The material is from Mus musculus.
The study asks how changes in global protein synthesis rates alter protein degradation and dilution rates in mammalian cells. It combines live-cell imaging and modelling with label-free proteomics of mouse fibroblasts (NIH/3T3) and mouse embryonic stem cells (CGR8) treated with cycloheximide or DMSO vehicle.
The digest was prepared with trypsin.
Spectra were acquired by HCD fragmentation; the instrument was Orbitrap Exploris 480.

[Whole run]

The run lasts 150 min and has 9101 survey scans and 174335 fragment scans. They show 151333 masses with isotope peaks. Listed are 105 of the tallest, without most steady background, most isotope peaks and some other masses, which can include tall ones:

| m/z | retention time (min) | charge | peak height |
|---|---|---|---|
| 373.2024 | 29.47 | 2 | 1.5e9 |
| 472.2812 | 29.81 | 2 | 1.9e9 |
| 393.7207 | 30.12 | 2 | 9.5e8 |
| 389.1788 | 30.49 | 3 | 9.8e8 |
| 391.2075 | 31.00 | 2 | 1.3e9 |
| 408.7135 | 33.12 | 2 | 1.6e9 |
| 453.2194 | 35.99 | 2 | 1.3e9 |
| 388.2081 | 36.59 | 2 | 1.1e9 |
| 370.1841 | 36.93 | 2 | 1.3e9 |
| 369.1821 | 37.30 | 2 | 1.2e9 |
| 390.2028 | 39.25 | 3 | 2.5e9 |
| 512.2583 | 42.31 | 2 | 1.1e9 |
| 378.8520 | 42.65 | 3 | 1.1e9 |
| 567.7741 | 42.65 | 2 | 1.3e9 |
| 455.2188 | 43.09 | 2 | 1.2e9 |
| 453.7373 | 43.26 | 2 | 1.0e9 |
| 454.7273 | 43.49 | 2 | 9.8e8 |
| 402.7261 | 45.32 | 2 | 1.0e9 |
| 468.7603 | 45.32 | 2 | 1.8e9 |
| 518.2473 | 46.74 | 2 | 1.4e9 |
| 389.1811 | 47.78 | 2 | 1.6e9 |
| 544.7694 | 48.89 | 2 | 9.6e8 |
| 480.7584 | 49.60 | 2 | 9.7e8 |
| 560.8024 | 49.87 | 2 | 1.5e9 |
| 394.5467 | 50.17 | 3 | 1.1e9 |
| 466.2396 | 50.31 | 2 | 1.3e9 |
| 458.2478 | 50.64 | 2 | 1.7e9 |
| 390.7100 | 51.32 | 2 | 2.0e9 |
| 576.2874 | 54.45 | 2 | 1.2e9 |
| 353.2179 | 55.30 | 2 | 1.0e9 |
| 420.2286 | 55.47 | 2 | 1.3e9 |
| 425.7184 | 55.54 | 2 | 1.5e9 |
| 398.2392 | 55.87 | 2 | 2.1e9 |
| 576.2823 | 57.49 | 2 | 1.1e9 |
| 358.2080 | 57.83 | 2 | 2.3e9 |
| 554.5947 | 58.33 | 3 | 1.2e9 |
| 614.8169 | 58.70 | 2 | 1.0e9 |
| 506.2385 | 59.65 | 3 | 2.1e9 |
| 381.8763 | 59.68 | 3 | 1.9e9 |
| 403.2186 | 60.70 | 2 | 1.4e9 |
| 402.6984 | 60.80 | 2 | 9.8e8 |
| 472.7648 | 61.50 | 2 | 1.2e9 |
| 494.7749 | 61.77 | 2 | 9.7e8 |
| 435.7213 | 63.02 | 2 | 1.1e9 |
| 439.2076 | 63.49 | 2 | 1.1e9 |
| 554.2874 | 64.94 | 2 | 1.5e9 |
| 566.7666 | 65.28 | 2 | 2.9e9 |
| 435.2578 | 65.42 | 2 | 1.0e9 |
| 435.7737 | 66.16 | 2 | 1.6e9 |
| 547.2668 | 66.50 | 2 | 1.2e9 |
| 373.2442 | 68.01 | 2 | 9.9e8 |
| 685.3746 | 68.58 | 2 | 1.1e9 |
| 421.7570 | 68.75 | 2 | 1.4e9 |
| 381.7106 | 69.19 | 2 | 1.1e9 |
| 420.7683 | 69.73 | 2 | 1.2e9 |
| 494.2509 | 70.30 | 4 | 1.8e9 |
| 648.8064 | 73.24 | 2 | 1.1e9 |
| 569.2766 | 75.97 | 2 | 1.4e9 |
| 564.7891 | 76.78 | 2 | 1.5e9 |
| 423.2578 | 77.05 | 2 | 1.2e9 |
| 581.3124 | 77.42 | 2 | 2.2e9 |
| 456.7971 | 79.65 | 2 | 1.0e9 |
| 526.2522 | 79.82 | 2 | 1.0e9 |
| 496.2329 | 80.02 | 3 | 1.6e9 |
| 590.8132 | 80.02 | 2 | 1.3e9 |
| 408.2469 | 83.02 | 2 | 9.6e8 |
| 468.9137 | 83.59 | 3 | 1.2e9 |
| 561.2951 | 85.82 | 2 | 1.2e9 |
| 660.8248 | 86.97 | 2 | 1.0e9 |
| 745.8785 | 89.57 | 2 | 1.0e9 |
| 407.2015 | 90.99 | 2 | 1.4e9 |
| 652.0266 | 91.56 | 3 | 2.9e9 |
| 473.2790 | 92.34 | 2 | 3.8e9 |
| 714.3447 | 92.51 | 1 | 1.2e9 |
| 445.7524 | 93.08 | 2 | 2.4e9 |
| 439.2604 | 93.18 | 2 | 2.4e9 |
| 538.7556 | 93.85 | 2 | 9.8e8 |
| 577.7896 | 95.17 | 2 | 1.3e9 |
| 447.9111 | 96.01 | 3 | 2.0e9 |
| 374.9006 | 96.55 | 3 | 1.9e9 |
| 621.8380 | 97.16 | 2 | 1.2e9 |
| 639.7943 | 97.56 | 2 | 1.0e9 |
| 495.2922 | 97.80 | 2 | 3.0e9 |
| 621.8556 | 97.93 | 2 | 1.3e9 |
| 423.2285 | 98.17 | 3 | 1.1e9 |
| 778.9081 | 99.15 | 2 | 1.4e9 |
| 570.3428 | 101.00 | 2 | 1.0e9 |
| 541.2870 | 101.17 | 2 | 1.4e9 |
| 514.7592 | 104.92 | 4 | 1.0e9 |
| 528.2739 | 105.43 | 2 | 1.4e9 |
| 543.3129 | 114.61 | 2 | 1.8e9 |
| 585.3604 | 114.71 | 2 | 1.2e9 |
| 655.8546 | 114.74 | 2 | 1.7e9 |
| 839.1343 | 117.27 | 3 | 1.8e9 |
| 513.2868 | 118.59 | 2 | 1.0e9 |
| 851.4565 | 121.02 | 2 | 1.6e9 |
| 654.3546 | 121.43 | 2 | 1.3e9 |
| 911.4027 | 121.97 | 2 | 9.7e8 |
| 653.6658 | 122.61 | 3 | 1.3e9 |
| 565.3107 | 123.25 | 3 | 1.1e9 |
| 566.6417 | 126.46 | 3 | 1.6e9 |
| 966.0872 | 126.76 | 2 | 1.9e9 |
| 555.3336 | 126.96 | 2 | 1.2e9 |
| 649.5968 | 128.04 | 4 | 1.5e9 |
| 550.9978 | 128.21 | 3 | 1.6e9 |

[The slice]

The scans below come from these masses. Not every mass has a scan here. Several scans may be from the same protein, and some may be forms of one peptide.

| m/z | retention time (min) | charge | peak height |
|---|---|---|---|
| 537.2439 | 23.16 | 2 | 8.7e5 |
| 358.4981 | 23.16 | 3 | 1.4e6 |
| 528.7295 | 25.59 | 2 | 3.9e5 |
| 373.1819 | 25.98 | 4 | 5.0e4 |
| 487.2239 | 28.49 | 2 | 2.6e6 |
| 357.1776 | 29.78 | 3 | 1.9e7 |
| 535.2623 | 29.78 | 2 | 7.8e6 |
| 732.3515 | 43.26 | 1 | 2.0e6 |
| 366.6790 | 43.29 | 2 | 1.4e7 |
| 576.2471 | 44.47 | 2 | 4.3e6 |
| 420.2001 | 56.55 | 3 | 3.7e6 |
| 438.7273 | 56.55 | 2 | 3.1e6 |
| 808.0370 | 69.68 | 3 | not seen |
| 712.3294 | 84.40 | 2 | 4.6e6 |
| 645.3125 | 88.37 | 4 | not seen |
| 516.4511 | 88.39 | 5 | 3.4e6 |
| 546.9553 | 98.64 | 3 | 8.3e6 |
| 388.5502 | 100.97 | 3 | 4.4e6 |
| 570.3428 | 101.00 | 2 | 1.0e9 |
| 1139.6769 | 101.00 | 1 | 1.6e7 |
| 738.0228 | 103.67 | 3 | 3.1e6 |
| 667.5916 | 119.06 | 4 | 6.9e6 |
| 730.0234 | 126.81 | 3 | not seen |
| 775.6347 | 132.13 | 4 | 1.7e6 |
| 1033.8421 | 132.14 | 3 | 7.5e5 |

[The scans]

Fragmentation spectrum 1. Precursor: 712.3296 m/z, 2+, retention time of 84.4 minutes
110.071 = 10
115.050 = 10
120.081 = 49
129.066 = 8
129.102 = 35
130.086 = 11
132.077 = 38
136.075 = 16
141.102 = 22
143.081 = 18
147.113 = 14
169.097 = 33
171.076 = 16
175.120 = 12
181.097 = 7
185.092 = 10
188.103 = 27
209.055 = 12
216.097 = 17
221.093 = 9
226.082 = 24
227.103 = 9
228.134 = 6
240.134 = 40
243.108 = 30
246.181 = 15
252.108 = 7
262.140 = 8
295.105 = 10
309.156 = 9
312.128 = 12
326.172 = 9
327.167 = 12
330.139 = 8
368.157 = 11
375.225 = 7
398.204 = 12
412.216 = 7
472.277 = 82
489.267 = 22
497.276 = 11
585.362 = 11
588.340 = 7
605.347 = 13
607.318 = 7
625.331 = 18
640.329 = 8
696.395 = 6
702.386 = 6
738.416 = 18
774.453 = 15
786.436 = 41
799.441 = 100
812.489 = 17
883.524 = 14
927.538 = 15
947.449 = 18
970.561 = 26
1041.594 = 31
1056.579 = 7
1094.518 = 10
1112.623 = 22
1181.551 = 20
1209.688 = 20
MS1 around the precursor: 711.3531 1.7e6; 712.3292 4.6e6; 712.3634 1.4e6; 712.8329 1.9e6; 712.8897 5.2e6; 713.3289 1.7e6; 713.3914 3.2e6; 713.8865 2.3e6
Identified fragments: no assignments
Assignment: no peptide assigned

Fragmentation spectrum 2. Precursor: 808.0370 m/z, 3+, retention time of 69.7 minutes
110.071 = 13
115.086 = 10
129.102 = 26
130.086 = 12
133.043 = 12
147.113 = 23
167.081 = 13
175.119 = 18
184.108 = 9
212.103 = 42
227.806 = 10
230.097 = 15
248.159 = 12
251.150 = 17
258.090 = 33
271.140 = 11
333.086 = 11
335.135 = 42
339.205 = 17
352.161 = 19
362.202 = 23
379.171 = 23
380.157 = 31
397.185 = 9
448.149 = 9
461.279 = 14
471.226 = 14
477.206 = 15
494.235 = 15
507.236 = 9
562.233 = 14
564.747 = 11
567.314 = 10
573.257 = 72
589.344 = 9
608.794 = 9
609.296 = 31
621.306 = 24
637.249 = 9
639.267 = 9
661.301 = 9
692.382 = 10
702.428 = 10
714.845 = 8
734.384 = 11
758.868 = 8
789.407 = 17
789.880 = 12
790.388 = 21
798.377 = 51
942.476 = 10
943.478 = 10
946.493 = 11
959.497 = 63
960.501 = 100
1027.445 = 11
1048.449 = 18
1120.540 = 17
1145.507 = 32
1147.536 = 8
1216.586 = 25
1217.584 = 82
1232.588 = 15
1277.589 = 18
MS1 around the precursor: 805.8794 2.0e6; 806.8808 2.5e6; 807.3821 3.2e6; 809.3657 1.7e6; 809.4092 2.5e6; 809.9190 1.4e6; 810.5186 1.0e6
Identified fragments: 147.113 = y1 +K, 507.236 = y5, 1048.449 = y10, 1145.507 = y11 +P, 573.257 = y11^2, 251.150 = b2 +IH, 461.279 = b4 +PL, 589.344 = b5 +Q, 702.428 = b6 +I, 1277.589 = b11, 129.102 = y1-H2O, 130.086 = y1-NH3, 564.747 = y11-NH3^2, 110.071 = H immonium, 133.043 = C(cam) immonium
Assignment: IHPLQIDQC(cam)GDPPNNTDGSESK (90%)
Likely co-fragmented peptide: QGPNPC(cam)PQLC(cam)VNTK, charge 2, m/z 806.88; its peaks: 248.159 = y2, 362.202 = y3, 494.235 = b5, 734.384 = y6, 959.497 = y8, 1216.586 = y10

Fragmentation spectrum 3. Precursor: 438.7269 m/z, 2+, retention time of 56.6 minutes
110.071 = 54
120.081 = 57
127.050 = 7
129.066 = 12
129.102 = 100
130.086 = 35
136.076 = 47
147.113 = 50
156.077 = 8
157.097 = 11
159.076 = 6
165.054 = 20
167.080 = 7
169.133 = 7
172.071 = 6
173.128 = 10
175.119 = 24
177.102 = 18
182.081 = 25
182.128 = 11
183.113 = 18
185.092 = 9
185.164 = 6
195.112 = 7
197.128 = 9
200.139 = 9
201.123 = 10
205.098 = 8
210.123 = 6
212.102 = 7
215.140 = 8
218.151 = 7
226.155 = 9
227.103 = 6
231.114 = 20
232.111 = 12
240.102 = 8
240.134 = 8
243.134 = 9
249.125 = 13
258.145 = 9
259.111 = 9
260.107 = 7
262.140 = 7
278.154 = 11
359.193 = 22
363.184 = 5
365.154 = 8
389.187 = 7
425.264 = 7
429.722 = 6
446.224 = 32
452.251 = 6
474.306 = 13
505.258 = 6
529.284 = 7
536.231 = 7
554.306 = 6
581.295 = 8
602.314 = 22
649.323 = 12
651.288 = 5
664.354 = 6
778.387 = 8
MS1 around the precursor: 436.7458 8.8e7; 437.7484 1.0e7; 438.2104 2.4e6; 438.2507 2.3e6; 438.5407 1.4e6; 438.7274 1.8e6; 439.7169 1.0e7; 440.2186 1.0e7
Identified fragments: 147.113 = y1 +K, 278.154 = y2 +M, 536.231 = y4 +EE, 649.323 = y5 +L, 129.102 = y1-H2O, 130.086 = y1-NH3, 389.187 = y3-H2O, 260.107 = y4-NH3^2, 210.123 = b2-H2O, 452.251 = b4-H2O, 581.295 = b5-H2O, 200.139 = a2, 429.722 = precursor-H2O^2
Assignment: QVLEEMK (95%)

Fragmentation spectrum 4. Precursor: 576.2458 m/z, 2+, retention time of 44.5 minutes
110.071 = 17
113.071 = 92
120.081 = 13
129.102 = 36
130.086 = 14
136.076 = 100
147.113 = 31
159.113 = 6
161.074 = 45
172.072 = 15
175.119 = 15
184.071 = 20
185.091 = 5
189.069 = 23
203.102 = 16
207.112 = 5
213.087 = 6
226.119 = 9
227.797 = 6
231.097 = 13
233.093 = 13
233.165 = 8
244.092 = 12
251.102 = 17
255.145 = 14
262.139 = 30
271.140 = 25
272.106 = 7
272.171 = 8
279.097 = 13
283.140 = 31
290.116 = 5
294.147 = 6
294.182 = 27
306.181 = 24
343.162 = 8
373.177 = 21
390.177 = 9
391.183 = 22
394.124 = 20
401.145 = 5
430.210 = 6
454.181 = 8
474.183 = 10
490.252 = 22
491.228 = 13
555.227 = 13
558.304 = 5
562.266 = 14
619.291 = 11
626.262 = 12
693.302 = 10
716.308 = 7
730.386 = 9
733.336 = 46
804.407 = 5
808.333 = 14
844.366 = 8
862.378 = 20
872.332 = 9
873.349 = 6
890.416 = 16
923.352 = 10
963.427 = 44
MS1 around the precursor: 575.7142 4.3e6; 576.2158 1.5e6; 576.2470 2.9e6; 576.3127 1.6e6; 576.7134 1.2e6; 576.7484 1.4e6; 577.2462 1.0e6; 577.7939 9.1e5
Identified fragments: 147.113 = y1 +K, 262.139 = y2 +D, 391.183 = y3 +E, 490.252 = y4 +V, 619.291 = y5 +E, 733.336 = y6 +N, 862.378 = y7 +E, 963.427 = y8 +T, 189.069 = b2 +GM, 290.116 = b3 +T, 129.102 = y1-H2O, 130.086 = y1-NH3, 716.308 = y6-NH3, 844.366 = y7-H2O, 272.106 = b3-H2O, 401.145 = b4-H2O, 161.074 = a2, 343.162 = NEV internal, 474.183 = TENE internal
Assignment: GMTENEVEDK (99%)
Likely co-fragmented peptide: YDDMATC(cam)M(ox)K, charge 2, m/z 575.71; its peaks: 279.097 = b2, 294.147 = y2, 394.124 = b3, 454.181 = y3, 555.227 = y4, 626.262 = y5, 872.332 = y7

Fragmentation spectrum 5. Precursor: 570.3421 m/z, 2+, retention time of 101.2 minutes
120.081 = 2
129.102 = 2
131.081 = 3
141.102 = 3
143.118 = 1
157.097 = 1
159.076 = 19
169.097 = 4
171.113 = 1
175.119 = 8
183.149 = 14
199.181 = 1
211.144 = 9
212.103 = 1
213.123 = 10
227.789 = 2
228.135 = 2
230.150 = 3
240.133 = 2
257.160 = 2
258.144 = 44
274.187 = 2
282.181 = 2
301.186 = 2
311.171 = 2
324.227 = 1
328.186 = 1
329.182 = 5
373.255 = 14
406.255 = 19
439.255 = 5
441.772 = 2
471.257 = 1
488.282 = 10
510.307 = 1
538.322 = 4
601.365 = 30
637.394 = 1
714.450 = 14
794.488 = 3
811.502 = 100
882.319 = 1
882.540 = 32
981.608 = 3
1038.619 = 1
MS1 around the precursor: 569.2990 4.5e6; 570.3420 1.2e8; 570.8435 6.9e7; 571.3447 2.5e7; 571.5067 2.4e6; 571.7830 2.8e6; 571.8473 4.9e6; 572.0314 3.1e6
Identified fragments: 175.119 = y1 +R, 274.187 = y2 +V, 373.255 = y3 +V, 488.282 = y4 +D, 601.365 = y5 +I, 301.186 = y5^2, 714.450 = y6 +I, 811.502 = y7 +P, 406.255 = y7^2, 882.540 = y8 +A, 441.772 = y8^2, 981.608 = y9 +V, 1038.619 = y10 +G, 159.076 = b2 +TG, 258.144 = b3 +V, 329.182 = b4 +A, 257.160 = y2-NH3, 471.257 = y4-NH3, 240.133 = b3-H2O, 311.171 = b4-H2O, 131.081 = a2, 230.150 = a3, 129.102 = GV-CO internal, 141.102 = AP-CO internal, 143.118 = VA-CO internal, 157.097 = GV internal, 169.097 = AP internal, 171.113 = VA internal, 183.149 = PI-CO internal, 211.144 = PI internal, 228.135 = GVA internal, 282.181 = API internal, 324.227 = PII internal, 328.186 = IDV internal, 439.255 = PIID internal, 538.322 = PIIDV internal, 637.394 = PIIDVV internal
Assignment: TGVAPIIDVVR (99%)

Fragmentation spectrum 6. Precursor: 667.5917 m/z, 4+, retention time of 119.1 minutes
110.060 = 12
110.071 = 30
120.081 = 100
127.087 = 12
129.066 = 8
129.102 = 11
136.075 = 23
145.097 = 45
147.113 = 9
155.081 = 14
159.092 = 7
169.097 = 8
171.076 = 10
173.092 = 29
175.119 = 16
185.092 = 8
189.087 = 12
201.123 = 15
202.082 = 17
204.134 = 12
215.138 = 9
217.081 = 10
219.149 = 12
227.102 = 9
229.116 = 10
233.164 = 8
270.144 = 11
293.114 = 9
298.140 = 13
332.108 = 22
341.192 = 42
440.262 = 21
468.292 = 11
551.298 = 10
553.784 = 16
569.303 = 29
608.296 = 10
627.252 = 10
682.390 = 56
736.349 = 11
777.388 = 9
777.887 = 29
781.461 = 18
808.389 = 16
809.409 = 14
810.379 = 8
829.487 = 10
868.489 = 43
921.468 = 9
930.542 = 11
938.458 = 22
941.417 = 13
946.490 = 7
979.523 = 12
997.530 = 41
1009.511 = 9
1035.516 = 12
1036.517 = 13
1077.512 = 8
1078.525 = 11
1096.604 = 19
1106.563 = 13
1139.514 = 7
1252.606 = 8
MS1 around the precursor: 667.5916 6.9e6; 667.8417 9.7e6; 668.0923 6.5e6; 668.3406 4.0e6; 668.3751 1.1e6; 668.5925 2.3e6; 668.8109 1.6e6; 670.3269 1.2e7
Identified fragments: 147.113 = y1 +K, 204.134 = y2 +G, 341.192 = y3 +H, 440.262 = y4 +V, 569.303 = y5 +E, 682.390 = y6 +L, 781.461 = y7 +V, 868.489 = y8 +S, 997.530 = y9 +E, 1096.604 = y10 +V, 173.092 = b2 +AT, 129.102 = y1-H2O, 551.298 = y5-H2O, 979.523 = y9-H2O, 155.081 = b2-H2O, 1252.606 = b23-NH3^2, 145.097 = a2, 171.076 = TS-H2O internal, 189.087 = TS internal, 201.123 = VE-CO internal, 202.082 = SN internal, 215.138 = LT internal, 217.081 = ES internal, 229.116 = VE internal, 110.071 = H immonium, 120.081 = F immonium
Assignment: ATSNLTQEHMPTLFVESVLEVHGK (90%)

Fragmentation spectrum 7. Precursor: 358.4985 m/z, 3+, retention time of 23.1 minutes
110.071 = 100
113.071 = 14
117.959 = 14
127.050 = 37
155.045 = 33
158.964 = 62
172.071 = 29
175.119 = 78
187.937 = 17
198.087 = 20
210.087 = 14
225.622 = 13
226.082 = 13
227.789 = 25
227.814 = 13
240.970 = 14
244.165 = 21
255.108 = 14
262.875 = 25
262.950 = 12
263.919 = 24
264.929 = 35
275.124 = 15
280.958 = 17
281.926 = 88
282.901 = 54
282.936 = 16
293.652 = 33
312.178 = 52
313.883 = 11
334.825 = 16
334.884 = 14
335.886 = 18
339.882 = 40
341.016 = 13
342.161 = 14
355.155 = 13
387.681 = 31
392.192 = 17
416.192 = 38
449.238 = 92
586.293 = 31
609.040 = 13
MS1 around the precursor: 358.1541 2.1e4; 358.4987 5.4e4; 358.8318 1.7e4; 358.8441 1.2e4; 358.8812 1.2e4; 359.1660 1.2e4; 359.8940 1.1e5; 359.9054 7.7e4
Identified fragments: 175.119 = y1 +R, 312.178 = y2 +H, 449.238 = y3 +H, 586.293 = y4 +H, 293.652 = y4^2, 387.681 = y6^2 +GM, 416.192 = y7^2 +G, 172.071 = b2 +GN, 155.045 = b2-NH3, 226.082 = b3-NH3, 275.124 = HH internal, 110.071 = H immonium
Assignment: GNAGGMHHHR (99%)

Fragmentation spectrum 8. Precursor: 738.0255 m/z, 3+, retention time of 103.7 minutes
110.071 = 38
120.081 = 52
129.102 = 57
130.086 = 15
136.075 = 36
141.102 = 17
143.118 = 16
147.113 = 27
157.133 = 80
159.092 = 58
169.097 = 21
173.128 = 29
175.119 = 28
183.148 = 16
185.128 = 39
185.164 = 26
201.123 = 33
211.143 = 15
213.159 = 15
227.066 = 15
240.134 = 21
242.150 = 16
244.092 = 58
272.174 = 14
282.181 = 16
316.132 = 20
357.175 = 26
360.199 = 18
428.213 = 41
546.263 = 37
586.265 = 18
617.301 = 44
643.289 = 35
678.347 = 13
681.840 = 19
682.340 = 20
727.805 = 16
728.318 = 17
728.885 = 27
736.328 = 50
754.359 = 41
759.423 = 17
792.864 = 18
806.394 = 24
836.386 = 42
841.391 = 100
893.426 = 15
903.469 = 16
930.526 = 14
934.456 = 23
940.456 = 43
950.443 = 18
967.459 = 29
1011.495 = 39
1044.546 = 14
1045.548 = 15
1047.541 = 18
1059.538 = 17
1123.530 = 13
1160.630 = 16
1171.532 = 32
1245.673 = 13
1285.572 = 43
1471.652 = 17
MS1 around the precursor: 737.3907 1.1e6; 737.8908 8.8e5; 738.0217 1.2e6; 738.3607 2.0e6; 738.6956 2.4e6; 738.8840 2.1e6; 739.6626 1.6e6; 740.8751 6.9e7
Identified fragments: 175.119 = y1 +R, 360.199 = y3 +QG, 546.263 = y5 +GE, 617.301 = y6 +A, 754.359 = y7 +H, 841.391 = y8 +S, 940.456 = y9 +V, 1011.495 = y10 +A, 1171.532 = y11 +C(cam), 586.265 = y11^2, 1285.572 = y12 +N, 643.289 = y12^2, 1471.652 = y13 +W, 736.328 = y13^2, 792.864 = y14^2 +L, 836.386 = y15^2 +S, 950.443 = y17^2 +DI, 185.128 = b2 +AL, 428.213 = b4 +QD, 157.133 = a2, 173.128 = IS-CO internal, 201.123 = IS internal, 242.150 = LQ internal, 244.092 = QD internal, 357.175 = LQD internal, 110.071 = H immonium, 159.092 = W immonium
Assignment: ALQDISLWNC(cam)AVSHAGEQGR (99%)

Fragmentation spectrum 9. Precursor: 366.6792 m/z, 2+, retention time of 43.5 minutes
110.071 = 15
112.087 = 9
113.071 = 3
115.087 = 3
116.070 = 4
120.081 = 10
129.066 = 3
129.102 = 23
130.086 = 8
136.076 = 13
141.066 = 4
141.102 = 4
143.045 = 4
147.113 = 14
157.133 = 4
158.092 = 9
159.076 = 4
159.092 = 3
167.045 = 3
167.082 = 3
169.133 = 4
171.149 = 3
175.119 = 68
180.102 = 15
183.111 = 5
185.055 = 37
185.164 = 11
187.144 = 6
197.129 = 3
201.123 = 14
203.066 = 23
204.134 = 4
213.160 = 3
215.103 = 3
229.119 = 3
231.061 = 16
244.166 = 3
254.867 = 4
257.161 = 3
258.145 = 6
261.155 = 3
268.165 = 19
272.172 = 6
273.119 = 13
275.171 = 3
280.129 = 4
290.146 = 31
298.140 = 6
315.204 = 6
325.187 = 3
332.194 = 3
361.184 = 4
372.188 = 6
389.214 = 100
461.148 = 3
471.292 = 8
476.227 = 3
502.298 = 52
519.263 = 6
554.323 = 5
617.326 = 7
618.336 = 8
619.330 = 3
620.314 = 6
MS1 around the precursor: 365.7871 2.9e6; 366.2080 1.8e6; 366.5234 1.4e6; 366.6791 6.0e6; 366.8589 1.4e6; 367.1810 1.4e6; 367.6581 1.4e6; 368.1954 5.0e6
Identified fragments: 147.113 = y1 +K, 332.194 = y3 +NA, 389.214 = y4 +G, 502.298 = y5 +L, 617.326 = y6 +D, 231.061 = b2 +DD, 129.102 = y1-H2O, 130.086 = y1-NH3, 201.123 = y2-NH3, 372.188 = y4-NH3, 203.066 = a2
Assignment: DDLGNAK (99%)

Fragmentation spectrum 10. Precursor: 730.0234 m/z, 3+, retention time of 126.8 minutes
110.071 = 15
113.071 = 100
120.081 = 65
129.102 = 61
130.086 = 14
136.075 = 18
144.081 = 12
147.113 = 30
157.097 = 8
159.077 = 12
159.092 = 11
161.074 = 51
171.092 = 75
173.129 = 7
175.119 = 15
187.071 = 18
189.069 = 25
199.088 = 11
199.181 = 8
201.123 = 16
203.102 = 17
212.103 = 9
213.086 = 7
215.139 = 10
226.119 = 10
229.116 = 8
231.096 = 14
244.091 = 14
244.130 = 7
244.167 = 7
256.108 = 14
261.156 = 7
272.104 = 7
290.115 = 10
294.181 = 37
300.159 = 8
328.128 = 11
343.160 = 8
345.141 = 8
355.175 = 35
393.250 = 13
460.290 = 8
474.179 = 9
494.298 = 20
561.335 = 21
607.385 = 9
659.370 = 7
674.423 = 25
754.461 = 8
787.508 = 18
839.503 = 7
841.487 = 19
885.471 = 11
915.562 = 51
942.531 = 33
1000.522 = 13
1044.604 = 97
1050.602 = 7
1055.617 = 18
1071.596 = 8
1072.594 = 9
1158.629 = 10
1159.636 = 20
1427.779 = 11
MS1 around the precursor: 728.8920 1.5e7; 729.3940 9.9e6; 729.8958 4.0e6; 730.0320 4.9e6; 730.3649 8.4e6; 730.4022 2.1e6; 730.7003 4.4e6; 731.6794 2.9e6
Compared with scan 4, this peptide measures about 1036.57 Da heavier. Recurring here: scan 4's b2, b3 and y1. Moved by the same mass: that scan's y3 to 1427.779 (y12 here).
Identified fragments: 147.113 = y1 +K, 294.181 = y2 +F, 393.250 = y3 +V, 494.298 = y4 +T, 607.385 = y5 +I, 754.461 = y6 +F, 841.487 = y7 +S, 942.531 = y8 +T, 1055.617 = y9 +L, 1427.779 = y12 +EDK, 885.471 = y15^2 +NEV, 1000.522 = y17^2 +TE, 189.069 = b2 +GM, 290.115 = b3 +T, 129.102 = y1-H2O, 130.086 = y1-NH3, 272.104 = b3-H2O, 161.074 = a2, 343.160 = NEV internal, 345.141 = TEN internal, 120.081 = F immonium
Assignment: GMTENEVEDKLTSFITVFK (90%)

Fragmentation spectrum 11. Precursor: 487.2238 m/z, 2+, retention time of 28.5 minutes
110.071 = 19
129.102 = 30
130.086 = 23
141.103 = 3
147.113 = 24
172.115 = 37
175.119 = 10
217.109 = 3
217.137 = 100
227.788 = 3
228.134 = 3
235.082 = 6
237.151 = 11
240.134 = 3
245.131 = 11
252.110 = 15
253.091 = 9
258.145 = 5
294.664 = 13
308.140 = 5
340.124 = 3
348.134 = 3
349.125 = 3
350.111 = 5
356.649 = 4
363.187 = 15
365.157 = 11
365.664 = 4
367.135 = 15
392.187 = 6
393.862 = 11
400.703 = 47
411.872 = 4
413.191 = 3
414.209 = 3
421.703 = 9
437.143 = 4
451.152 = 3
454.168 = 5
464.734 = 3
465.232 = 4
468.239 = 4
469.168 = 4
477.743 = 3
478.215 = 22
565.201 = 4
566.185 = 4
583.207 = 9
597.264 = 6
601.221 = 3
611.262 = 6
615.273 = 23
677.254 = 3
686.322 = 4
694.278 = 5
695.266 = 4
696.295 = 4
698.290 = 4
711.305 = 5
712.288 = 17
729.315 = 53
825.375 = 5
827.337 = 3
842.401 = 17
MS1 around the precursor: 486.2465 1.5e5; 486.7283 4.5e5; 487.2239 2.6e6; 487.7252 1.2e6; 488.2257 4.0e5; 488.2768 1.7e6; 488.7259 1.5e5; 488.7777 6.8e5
Identified fragments: 147.113 = y1 +K, 363.187 = y3 +SE, 478.215 = y4 +D, 615.273 = y5 +H, 308.140 = y5^2, 729.315 = y6 +N, 842.401 = y7 +I, 421.703 = y7^2, 245.131 = b2 +MI, 611.262 = b5 +NHD, 698.290 = b6 +S, 827.337 = b7 +E, 129.102 = y1-H2O, 130.086 = y1-NH3, 258.145 = y2-H2O, 597.264 = y5-H2O, 711.305 = y6-H2O, 712.288 = y6-NH3, 356.649 = y6-NH3^2, 825.375 = y7-NH3, 413.191 = y7-NH3^2, 217.137 = a2, 228.134 = IN internal, 252.110 = NH internal, 253.091 = HD internal, 340.124 = HDS internal, 367.135 = NHD internal, 454.168 = NHDS internal, 469.168 = HDSE internal, 110.071 = H immonium
Assignment: MINHDSEK (99%)

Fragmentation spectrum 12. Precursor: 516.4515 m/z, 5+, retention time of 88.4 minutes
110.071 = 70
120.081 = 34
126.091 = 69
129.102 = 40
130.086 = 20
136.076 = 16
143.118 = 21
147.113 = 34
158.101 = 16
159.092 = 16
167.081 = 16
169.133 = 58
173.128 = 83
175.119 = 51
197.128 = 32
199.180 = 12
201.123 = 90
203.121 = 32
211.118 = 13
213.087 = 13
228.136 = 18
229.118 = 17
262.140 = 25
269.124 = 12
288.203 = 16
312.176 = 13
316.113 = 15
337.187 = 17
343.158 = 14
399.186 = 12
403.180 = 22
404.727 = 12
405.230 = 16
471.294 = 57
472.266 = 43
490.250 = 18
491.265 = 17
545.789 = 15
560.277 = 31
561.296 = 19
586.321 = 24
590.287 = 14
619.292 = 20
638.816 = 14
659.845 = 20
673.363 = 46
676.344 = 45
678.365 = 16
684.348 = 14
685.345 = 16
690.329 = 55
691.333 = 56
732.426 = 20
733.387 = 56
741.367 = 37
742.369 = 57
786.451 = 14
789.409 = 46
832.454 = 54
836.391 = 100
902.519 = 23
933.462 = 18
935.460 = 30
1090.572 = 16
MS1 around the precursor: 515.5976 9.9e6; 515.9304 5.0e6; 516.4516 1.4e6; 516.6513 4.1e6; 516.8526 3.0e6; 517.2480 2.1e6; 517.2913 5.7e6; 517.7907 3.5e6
Identified fragments: 175.119 = y1 +R, 560.277 = y4 +QQE, 673.363 = y5 +I, 337.187 = y5^2, 786.451 = y6 +I, 203.121 = a2, 110.071 = H immonium, 120.081 = F immonium
Assignment: MVADHLQFLHSEC(cam)HSIIQQER (60%) or something else (40%)
Likely co-fragmented peptide: ARPFPDGLAEDIDK, charge 3, m/z 515.26; its peaks: 147.113 = y1, 262.140 = y2, 472.266 = b4, 490.250 = y4, 619.292 = y5, 684.348 = b6, 690.329 = y6, 741.367 = b7

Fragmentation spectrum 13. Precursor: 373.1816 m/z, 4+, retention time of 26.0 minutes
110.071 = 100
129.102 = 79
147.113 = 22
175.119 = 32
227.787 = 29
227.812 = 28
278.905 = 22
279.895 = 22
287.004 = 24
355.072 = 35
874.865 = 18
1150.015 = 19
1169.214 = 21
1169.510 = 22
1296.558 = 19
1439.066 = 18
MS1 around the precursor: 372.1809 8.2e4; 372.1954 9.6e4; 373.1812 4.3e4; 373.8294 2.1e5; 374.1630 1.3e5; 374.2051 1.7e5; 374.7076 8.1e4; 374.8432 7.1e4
Identified fragments: no assignments
Assignment: not identified

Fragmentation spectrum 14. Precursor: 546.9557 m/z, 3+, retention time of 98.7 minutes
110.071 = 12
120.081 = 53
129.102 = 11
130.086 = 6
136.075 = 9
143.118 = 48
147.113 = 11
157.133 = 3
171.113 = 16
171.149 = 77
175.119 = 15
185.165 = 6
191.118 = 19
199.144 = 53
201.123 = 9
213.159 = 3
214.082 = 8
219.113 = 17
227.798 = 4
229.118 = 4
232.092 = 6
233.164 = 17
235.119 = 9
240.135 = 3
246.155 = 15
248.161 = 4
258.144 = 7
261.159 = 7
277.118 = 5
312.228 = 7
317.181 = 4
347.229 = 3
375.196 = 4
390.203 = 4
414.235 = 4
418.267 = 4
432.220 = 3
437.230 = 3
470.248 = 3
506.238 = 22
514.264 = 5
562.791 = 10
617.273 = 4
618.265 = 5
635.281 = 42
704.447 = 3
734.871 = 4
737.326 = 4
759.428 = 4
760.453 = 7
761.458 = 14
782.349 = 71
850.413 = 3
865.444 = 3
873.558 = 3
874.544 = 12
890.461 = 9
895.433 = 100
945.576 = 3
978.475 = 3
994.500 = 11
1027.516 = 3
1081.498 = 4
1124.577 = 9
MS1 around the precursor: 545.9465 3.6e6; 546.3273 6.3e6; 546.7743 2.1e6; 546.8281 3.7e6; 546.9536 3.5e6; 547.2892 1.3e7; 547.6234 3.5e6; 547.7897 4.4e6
Identified fragments: 147.113 = y1 +K, 759.428 = y6, 890.461 = y7 +M, 1027.516 = y8 +H, 514.264 = y8^2, 1124.577 = y9 +P, 562.791 = y9^2, 734.871 = y13^2, 171.113 = b2 +AV, 258.144 = b3 +S, 375.196 = b8^2, 129.102 = y1-H2O, 130.086 = y1-NH3, 240.135 = b3-H2O, 143.118 = a2, 110.071 = H immonium
Assignment: AVSSGLPHMIEELQK (99%)

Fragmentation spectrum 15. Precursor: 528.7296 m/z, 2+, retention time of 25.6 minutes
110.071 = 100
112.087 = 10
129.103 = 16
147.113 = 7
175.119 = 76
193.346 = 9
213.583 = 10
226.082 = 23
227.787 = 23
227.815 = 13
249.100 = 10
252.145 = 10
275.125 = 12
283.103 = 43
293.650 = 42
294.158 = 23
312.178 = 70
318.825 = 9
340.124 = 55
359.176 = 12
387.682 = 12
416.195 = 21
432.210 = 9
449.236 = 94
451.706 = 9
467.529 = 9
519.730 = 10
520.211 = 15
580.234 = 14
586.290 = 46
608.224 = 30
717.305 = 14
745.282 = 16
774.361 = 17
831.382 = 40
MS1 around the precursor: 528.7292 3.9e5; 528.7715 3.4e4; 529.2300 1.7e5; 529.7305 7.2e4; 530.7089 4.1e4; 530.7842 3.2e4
Relative to scan 7, this peptide measures about 17.03 Da lighter. The peaks in common include scan 7's y1, y2, y3, y4, y6^2 and y7^2.
Identified fragments: 175.119 = y1 +R, 312.178 = y2 +H, 449.236 = y3 +H, 586.290 = y4 +H, 359.176 = y5^2 +M, 774.361 = y6 +G, 387.682 = y6^2, 831.382 = y7 +G, 416.195 = y7^2, 451.706 = y8^2 +A, 226.082 = b3 +GN(-nh3)A, 283.103 = b4 +G, 340.124 = b5 +G, 608.224 = b7 +MH, 745.282 = b8 +H, 432.210 = y3-NH3, 519.730 = precursor-H2O^2, 520.211 = precursor-NH3^2, 275.125 = HH internal, 110.071 = H immonium, 112.087 = R-NH3 immonium
Assignment: GN(-nh3)AGGMHHHR (75%) or something else (25%)

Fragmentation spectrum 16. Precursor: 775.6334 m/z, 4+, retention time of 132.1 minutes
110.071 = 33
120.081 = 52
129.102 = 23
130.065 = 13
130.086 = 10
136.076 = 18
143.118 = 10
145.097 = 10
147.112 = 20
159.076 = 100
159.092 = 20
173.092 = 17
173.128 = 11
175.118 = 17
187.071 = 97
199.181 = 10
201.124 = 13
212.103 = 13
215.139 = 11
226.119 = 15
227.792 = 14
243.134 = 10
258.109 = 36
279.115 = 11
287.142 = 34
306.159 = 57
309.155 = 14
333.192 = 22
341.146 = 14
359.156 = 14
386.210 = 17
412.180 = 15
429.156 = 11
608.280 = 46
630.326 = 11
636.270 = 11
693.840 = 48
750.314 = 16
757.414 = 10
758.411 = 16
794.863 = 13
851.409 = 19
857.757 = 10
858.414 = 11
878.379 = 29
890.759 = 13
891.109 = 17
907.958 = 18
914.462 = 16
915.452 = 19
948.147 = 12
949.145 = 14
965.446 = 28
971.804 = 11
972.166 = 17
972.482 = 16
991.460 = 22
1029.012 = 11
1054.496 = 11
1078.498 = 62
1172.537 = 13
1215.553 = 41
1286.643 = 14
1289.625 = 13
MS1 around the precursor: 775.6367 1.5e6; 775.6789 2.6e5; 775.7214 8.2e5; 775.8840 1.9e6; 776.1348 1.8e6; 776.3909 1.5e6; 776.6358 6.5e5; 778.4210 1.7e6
Identified fragments: 175.118 = y1 +R, 306.159 = y2 +M, 636.270 = y5 +SQD, 750.314 = y6 +N, 878.379 = y7 +Q, 991.460 = y8 +I, 1078.498 = y9 +S, 1215.553 = y10 +H, 608.280 = y10^2, 794.863 = y13^2 +EMI, 851.409 = y14^2 +L, 907.958 = y15^2 +L, 1029.012 = y17^2 +EI, 857.757 = y21^3, 914.462 = y23^3 +AV, 948.147 = y24^3 +T, 187.071 = b2 +DA, 258.109 = b3 +A, 359.156 = b4 +T, 1172.537 = b11, 341.146 = b4-H2O, 412.180 = b5-H2O, 159.076 = a2, 145.097 = AT-CO internal, 173.092 = AT internal, 173.128 = SI-CO internal, 201.124 = SI internal, 215.139 = EI-CO internal, 243.134 = EI internal, 110.071 = H immonium
Assignment: DAATAVEQEKEILLEMIHSIQNSQDMR (99%)

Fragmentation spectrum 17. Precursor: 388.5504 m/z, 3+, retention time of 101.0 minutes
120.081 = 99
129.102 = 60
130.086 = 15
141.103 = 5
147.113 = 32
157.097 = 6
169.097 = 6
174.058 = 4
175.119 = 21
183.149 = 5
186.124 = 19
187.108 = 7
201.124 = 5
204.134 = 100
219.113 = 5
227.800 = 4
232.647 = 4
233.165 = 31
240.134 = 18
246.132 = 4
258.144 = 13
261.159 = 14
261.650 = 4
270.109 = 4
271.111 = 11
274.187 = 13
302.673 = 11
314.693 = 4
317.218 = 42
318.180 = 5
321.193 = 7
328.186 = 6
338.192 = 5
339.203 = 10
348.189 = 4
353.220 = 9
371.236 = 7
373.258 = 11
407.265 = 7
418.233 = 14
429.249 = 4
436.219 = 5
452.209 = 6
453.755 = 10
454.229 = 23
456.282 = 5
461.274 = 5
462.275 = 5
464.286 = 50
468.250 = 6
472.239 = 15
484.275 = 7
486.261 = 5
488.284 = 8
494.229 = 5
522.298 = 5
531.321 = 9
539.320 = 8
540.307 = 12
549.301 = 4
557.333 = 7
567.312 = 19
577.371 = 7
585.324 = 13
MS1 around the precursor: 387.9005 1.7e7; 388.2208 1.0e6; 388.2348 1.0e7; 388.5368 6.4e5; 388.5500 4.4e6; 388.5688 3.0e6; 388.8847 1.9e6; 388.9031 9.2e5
Identified fragments: 175.119 = y1 +R, 274.187 = y2 +V, 373.258 = y3 +V, 418.233 = y7^2, 453.755 = y8^2 +A, 258.144 = b3 +TGV, 539.320 = b6 +API, 494.229 = y4-H2O, 240.134 = b3-H2O
Assignment: TGVAPIIDVVR with an aluminium ion in place of three protons (+23.958 Da) (unlocalised) (40%) or something else (60%)

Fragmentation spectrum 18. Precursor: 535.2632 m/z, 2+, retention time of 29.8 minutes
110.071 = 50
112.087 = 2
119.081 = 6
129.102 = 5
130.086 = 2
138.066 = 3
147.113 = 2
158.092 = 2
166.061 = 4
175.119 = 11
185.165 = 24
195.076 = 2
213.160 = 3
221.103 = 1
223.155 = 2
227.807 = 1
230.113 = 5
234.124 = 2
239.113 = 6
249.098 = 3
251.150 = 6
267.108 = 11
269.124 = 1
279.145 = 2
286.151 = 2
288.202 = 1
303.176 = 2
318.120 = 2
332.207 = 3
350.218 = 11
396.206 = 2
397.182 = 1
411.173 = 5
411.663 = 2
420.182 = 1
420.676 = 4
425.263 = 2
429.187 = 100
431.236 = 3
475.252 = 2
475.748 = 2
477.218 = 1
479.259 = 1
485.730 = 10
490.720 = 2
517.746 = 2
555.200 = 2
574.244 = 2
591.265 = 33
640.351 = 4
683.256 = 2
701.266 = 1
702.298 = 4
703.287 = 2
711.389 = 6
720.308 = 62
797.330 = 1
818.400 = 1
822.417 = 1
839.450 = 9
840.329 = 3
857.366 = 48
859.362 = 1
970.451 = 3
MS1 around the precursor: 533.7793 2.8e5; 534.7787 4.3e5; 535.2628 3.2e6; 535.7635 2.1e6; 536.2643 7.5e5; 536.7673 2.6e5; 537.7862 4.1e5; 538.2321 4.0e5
Identified fragments: 175.119 = y1 +R, 303.176 = y2 +Q, 431.236 = y3 +Q, 591.265 = y4 +C(cam), 720.308 = y5 +E, 857.366 = y6 +H, 429.187 = y6^2, 970.451 = y7 +I, 485.730 = y7^2, 213.160 = b2 +VI, 350.218 = b3 +H, 479.259 = b4 +E, 158.092 = y1-NH3, 286.151 = y2-NH3, 574.244 = y4-NH3, 702.298 = y5-H2O, 703.287 = y5-NH3, 420.182 = y6-H2O^2, 420.676 = y6-NH3^2, 477.218 = y7-NH3^2, 332.207 = b3-H2O, 185.165 = a2, 223.155 = IH-CO internal, 239.113 = HE-CO internal, 249.098 = HE-H2O internal, 251.150 = IH internal, 267.108 = HE internal, 555.200 = HEC(cam)Q internal, 110.071 = H immonium, 112.087 = R-NH3 immonium
Assignment: VIHEC(cam)QQR (99%)

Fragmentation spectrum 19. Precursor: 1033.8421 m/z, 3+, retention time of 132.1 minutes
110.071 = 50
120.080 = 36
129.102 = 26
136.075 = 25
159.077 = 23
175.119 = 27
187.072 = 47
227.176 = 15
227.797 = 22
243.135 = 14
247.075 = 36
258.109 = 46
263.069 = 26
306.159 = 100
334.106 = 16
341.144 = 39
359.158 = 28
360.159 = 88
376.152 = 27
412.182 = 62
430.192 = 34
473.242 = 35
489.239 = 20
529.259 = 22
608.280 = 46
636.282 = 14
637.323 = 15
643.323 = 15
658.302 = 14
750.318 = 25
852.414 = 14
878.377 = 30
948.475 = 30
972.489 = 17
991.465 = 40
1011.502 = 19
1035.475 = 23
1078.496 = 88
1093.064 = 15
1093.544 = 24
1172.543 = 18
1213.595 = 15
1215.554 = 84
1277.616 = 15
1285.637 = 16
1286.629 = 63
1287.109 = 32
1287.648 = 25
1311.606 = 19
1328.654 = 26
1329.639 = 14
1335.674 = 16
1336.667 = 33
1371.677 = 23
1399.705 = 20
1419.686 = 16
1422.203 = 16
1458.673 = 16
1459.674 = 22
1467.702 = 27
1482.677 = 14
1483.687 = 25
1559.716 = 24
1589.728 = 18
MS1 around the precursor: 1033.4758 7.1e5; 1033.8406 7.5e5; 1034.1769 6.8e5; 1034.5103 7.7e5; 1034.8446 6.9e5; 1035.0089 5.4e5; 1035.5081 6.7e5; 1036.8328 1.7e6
The same neutral mass as scan 16, in a different charge state and at about the same time. Recurring here: scan 16's y2, y5, y6, y7, y8, y9, y10 and y10^2.
Identified fragments: 175.119 = y1 +R, 306.159 = y2 +M, 636.282 = y5 +SQD, 750.318 = y6 +N, 878.377 = y7 +Q, 991.465 = y8 +I, 1078.496 = y9 +S, 1215.554 = y10 +H, 608.280 = y10^2, 1328.654 = y11 +I, 1459.674 = y12 +M, 1093.064 = y18^2, 1335.674 = y22^2, 187.072 = b2 +DA, 258.109 = b3 +A, 359.158 = b4 +T, 430.192 = b5 +A, 529.259 = b6 +V, 658.302 = b7 +E, 1172.543 = b11, 1285.637 = b12 +I, 643.323 = b12^2, 1011.502 = b18^2, 1311.606 = y11-NH3, 1277.616 = y21-NH3^2, 341.144 = b4-H2O, 412.182 = b5-H2O, 159.077 = a2, 227.176 = IL internal, 243.135 = EI internal, 247.075 = DM internal, 110.071 = H immonium
Assignment: DAATAVEQEKEILLEMIHSIQNSQDMR (99%)

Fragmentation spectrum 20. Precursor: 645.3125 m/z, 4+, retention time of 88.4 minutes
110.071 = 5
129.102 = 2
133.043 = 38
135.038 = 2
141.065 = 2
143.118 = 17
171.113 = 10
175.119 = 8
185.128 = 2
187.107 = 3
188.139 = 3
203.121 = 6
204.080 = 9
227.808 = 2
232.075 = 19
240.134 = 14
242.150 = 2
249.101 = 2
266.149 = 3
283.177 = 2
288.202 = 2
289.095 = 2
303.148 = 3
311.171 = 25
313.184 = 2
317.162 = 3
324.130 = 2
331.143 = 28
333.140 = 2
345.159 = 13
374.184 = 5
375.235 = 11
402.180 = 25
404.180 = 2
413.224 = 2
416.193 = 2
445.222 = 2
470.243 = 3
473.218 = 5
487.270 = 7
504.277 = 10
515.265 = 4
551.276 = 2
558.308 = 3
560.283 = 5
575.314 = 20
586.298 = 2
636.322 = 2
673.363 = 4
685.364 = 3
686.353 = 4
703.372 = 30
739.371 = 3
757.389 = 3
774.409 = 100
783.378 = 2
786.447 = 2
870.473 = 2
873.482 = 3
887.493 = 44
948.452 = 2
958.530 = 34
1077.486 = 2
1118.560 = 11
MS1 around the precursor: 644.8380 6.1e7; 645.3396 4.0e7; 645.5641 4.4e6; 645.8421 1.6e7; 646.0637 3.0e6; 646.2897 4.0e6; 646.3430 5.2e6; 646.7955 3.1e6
Identified fragments: 175.119 = y1 +R, 560.283 = y4 +QQE, 673.363 = y5 +I, 786.447 = y6 +I, 873.482 = y7 +S, 783.378 = y19^3, 203.121 = a2, 110.071 = H immonium, 133.043 = C(cam) immonium
Assignment: MVADHLQFLHSEC(cam)HSIIQQER (90%)
Likely co-fragmented peptide: GLC(cam)AIAQAESLR, charge 2, m/z 644.84; its peaks: 171.113 = b2, 288.202 = y2, 331.143 = b3, 375.235 = y3, 402.180 = b4, 504.277 = y4, 515.265 = b5, 575.314 = y5, 586.298 = b6, 703.372 = y6, 774.409 = y7, 887.493 = y8, 958.530 = y9, 1118.560 = y10

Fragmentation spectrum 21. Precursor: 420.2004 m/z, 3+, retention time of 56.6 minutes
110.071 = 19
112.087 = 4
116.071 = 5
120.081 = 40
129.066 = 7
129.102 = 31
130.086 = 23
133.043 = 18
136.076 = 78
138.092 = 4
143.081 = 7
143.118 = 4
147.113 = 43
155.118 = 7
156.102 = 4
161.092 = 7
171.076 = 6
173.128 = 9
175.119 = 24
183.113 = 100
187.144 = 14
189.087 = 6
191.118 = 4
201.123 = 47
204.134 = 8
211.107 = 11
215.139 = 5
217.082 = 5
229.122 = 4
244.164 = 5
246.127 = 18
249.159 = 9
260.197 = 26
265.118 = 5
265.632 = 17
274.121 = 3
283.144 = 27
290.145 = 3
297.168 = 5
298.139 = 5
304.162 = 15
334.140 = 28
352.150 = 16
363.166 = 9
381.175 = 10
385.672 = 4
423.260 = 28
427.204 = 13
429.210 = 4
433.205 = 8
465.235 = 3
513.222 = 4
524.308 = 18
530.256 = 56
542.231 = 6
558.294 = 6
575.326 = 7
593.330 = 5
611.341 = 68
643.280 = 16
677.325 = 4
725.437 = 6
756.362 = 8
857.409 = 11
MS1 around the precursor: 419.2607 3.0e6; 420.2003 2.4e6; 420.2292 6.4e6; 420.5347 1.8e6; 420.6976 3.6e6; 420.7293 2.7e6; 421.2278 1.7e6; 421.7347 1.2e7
Identified fragments: 175.119 = y1 +R, 290.145 = y2 +D, 427.204 = y3 +H, 542.231 = y4 +D, 643.280 = y5 +T, 756.362 = y6 +L, 857.409 = y7 +T, 429.210 = y7^2, 129.066 = b2 +GA, 110.071 = H immonium, 112.087 = R-NH3 immonium, 133.043 = C(cam) immonium
Assignment: GAC(cam)LTLTDHDR (90%)

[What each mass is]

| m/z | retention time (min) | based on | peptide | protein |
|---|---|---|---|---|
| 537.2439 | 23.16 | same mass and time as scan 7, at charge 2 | GNAGGMHHHR | Rpl27a |
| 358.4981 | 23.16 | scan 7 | GNAGGMHHHR | Rpl27a |
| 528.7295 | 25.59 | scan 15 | GN(-nh3)AGGMHHHR (uncertain) | Rpl27a, if the peptide is right |
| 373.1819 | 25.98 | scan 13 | unknown | - |
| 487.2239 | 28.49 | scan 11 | MINHDSEK | Cul2 |
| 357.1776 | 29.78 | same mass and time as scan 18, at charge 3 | VIHEC(cam)QQR | Cul2 |
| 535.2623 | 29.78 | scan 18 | VIHEC(cam)QQR | Cul2 |
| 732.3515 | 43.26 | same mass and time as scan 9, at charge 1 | DDLGNAK | Bag2 |
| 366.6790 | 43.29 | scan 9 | DDLGNAK | Bag2 |
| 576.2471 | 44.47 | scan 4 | GMTENEVEDK | Cul2 |
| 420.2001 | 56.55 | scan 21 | GAC(cam)LTLTDHDR | Trappc8 |
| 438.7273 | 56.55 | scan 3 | QVLEEMK | Gins1 |
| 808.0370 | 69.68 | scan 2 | IHPLQIDQC(cam)GDPPNNTDGSESK | Trappc8 |
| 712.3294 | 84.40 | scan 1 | unknown | - |
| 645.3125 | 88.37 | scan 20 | MVADHLQFLHSEC(cam)HSIIQQER | Cul2 |
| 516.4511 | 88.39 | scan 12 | MVADHLQFLHSEC(cam)HSIIQQER (uncertain) | Cul2, if the peptide is right |
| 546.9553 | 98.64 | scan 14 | AVSSGLPHMIEELQK | Cul2 |
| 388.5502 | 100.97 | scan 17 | TGVAPIIDVVR with an aluminium ion in place of three protons (+23.958 Da) (unlocalised) (only a guess) | Rpl27a, if the peptide is right |
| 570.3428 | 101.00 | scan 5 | TGVAPIIDVVR | Rpl27a |
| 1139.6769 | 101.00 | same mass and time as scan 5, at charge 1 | TGVAPIIDVVR | Rpl27a |
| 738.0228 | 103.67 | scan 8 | ALQDISLWNC(cam)AVSHAGEQGR | Tbce |
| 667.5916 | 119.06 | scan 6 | ATSNLTQEHMPTLFVESVLEVHGK | Cul2 |
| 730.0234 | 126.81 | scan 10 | GMTENEVEDKLTSFITVFK | Cul2 |
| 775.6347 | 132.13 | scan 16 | DAATAVEQEKEILLEMIHSIQNSQDMR | Bag2 |
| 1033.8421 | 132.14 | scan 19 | DAATAVEQEKEILLEMIHSIQNSQDMR | Bag2 |

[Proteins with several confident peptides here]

- Scans 2 and 21: 2 peptides of Trafficking protein particle complex 8 (Trappc8, A0A286YCX6). These scans cover residues 298-319 and 337-347 of its 1437 residues.
- Scans 4, 6, 10, 11, 14, 18 and 20: 7 peptides of Cullin-2 (Cul2, Q9D4H8). These scans cover residues 262-290, 303-317, 326-349, 405-423 and 622-629 of its 745 residues. Scan 12 may belong here too.
- Scans 5 and 7: 2 peptides of Large ribosomal subunit protein uL15 (Rpl27a, P14115). These scans cover residues 33-42 and 95-105 of its 148 residues. Scans 15 and 17 may belong here too.
- Scans 9, 16 and 19: 2 peptides of BAG family molecular chaperone regulator 2 (Bag2, Q91YN9). These scans cover residues 44-70 and 126-132 of its 210 residues.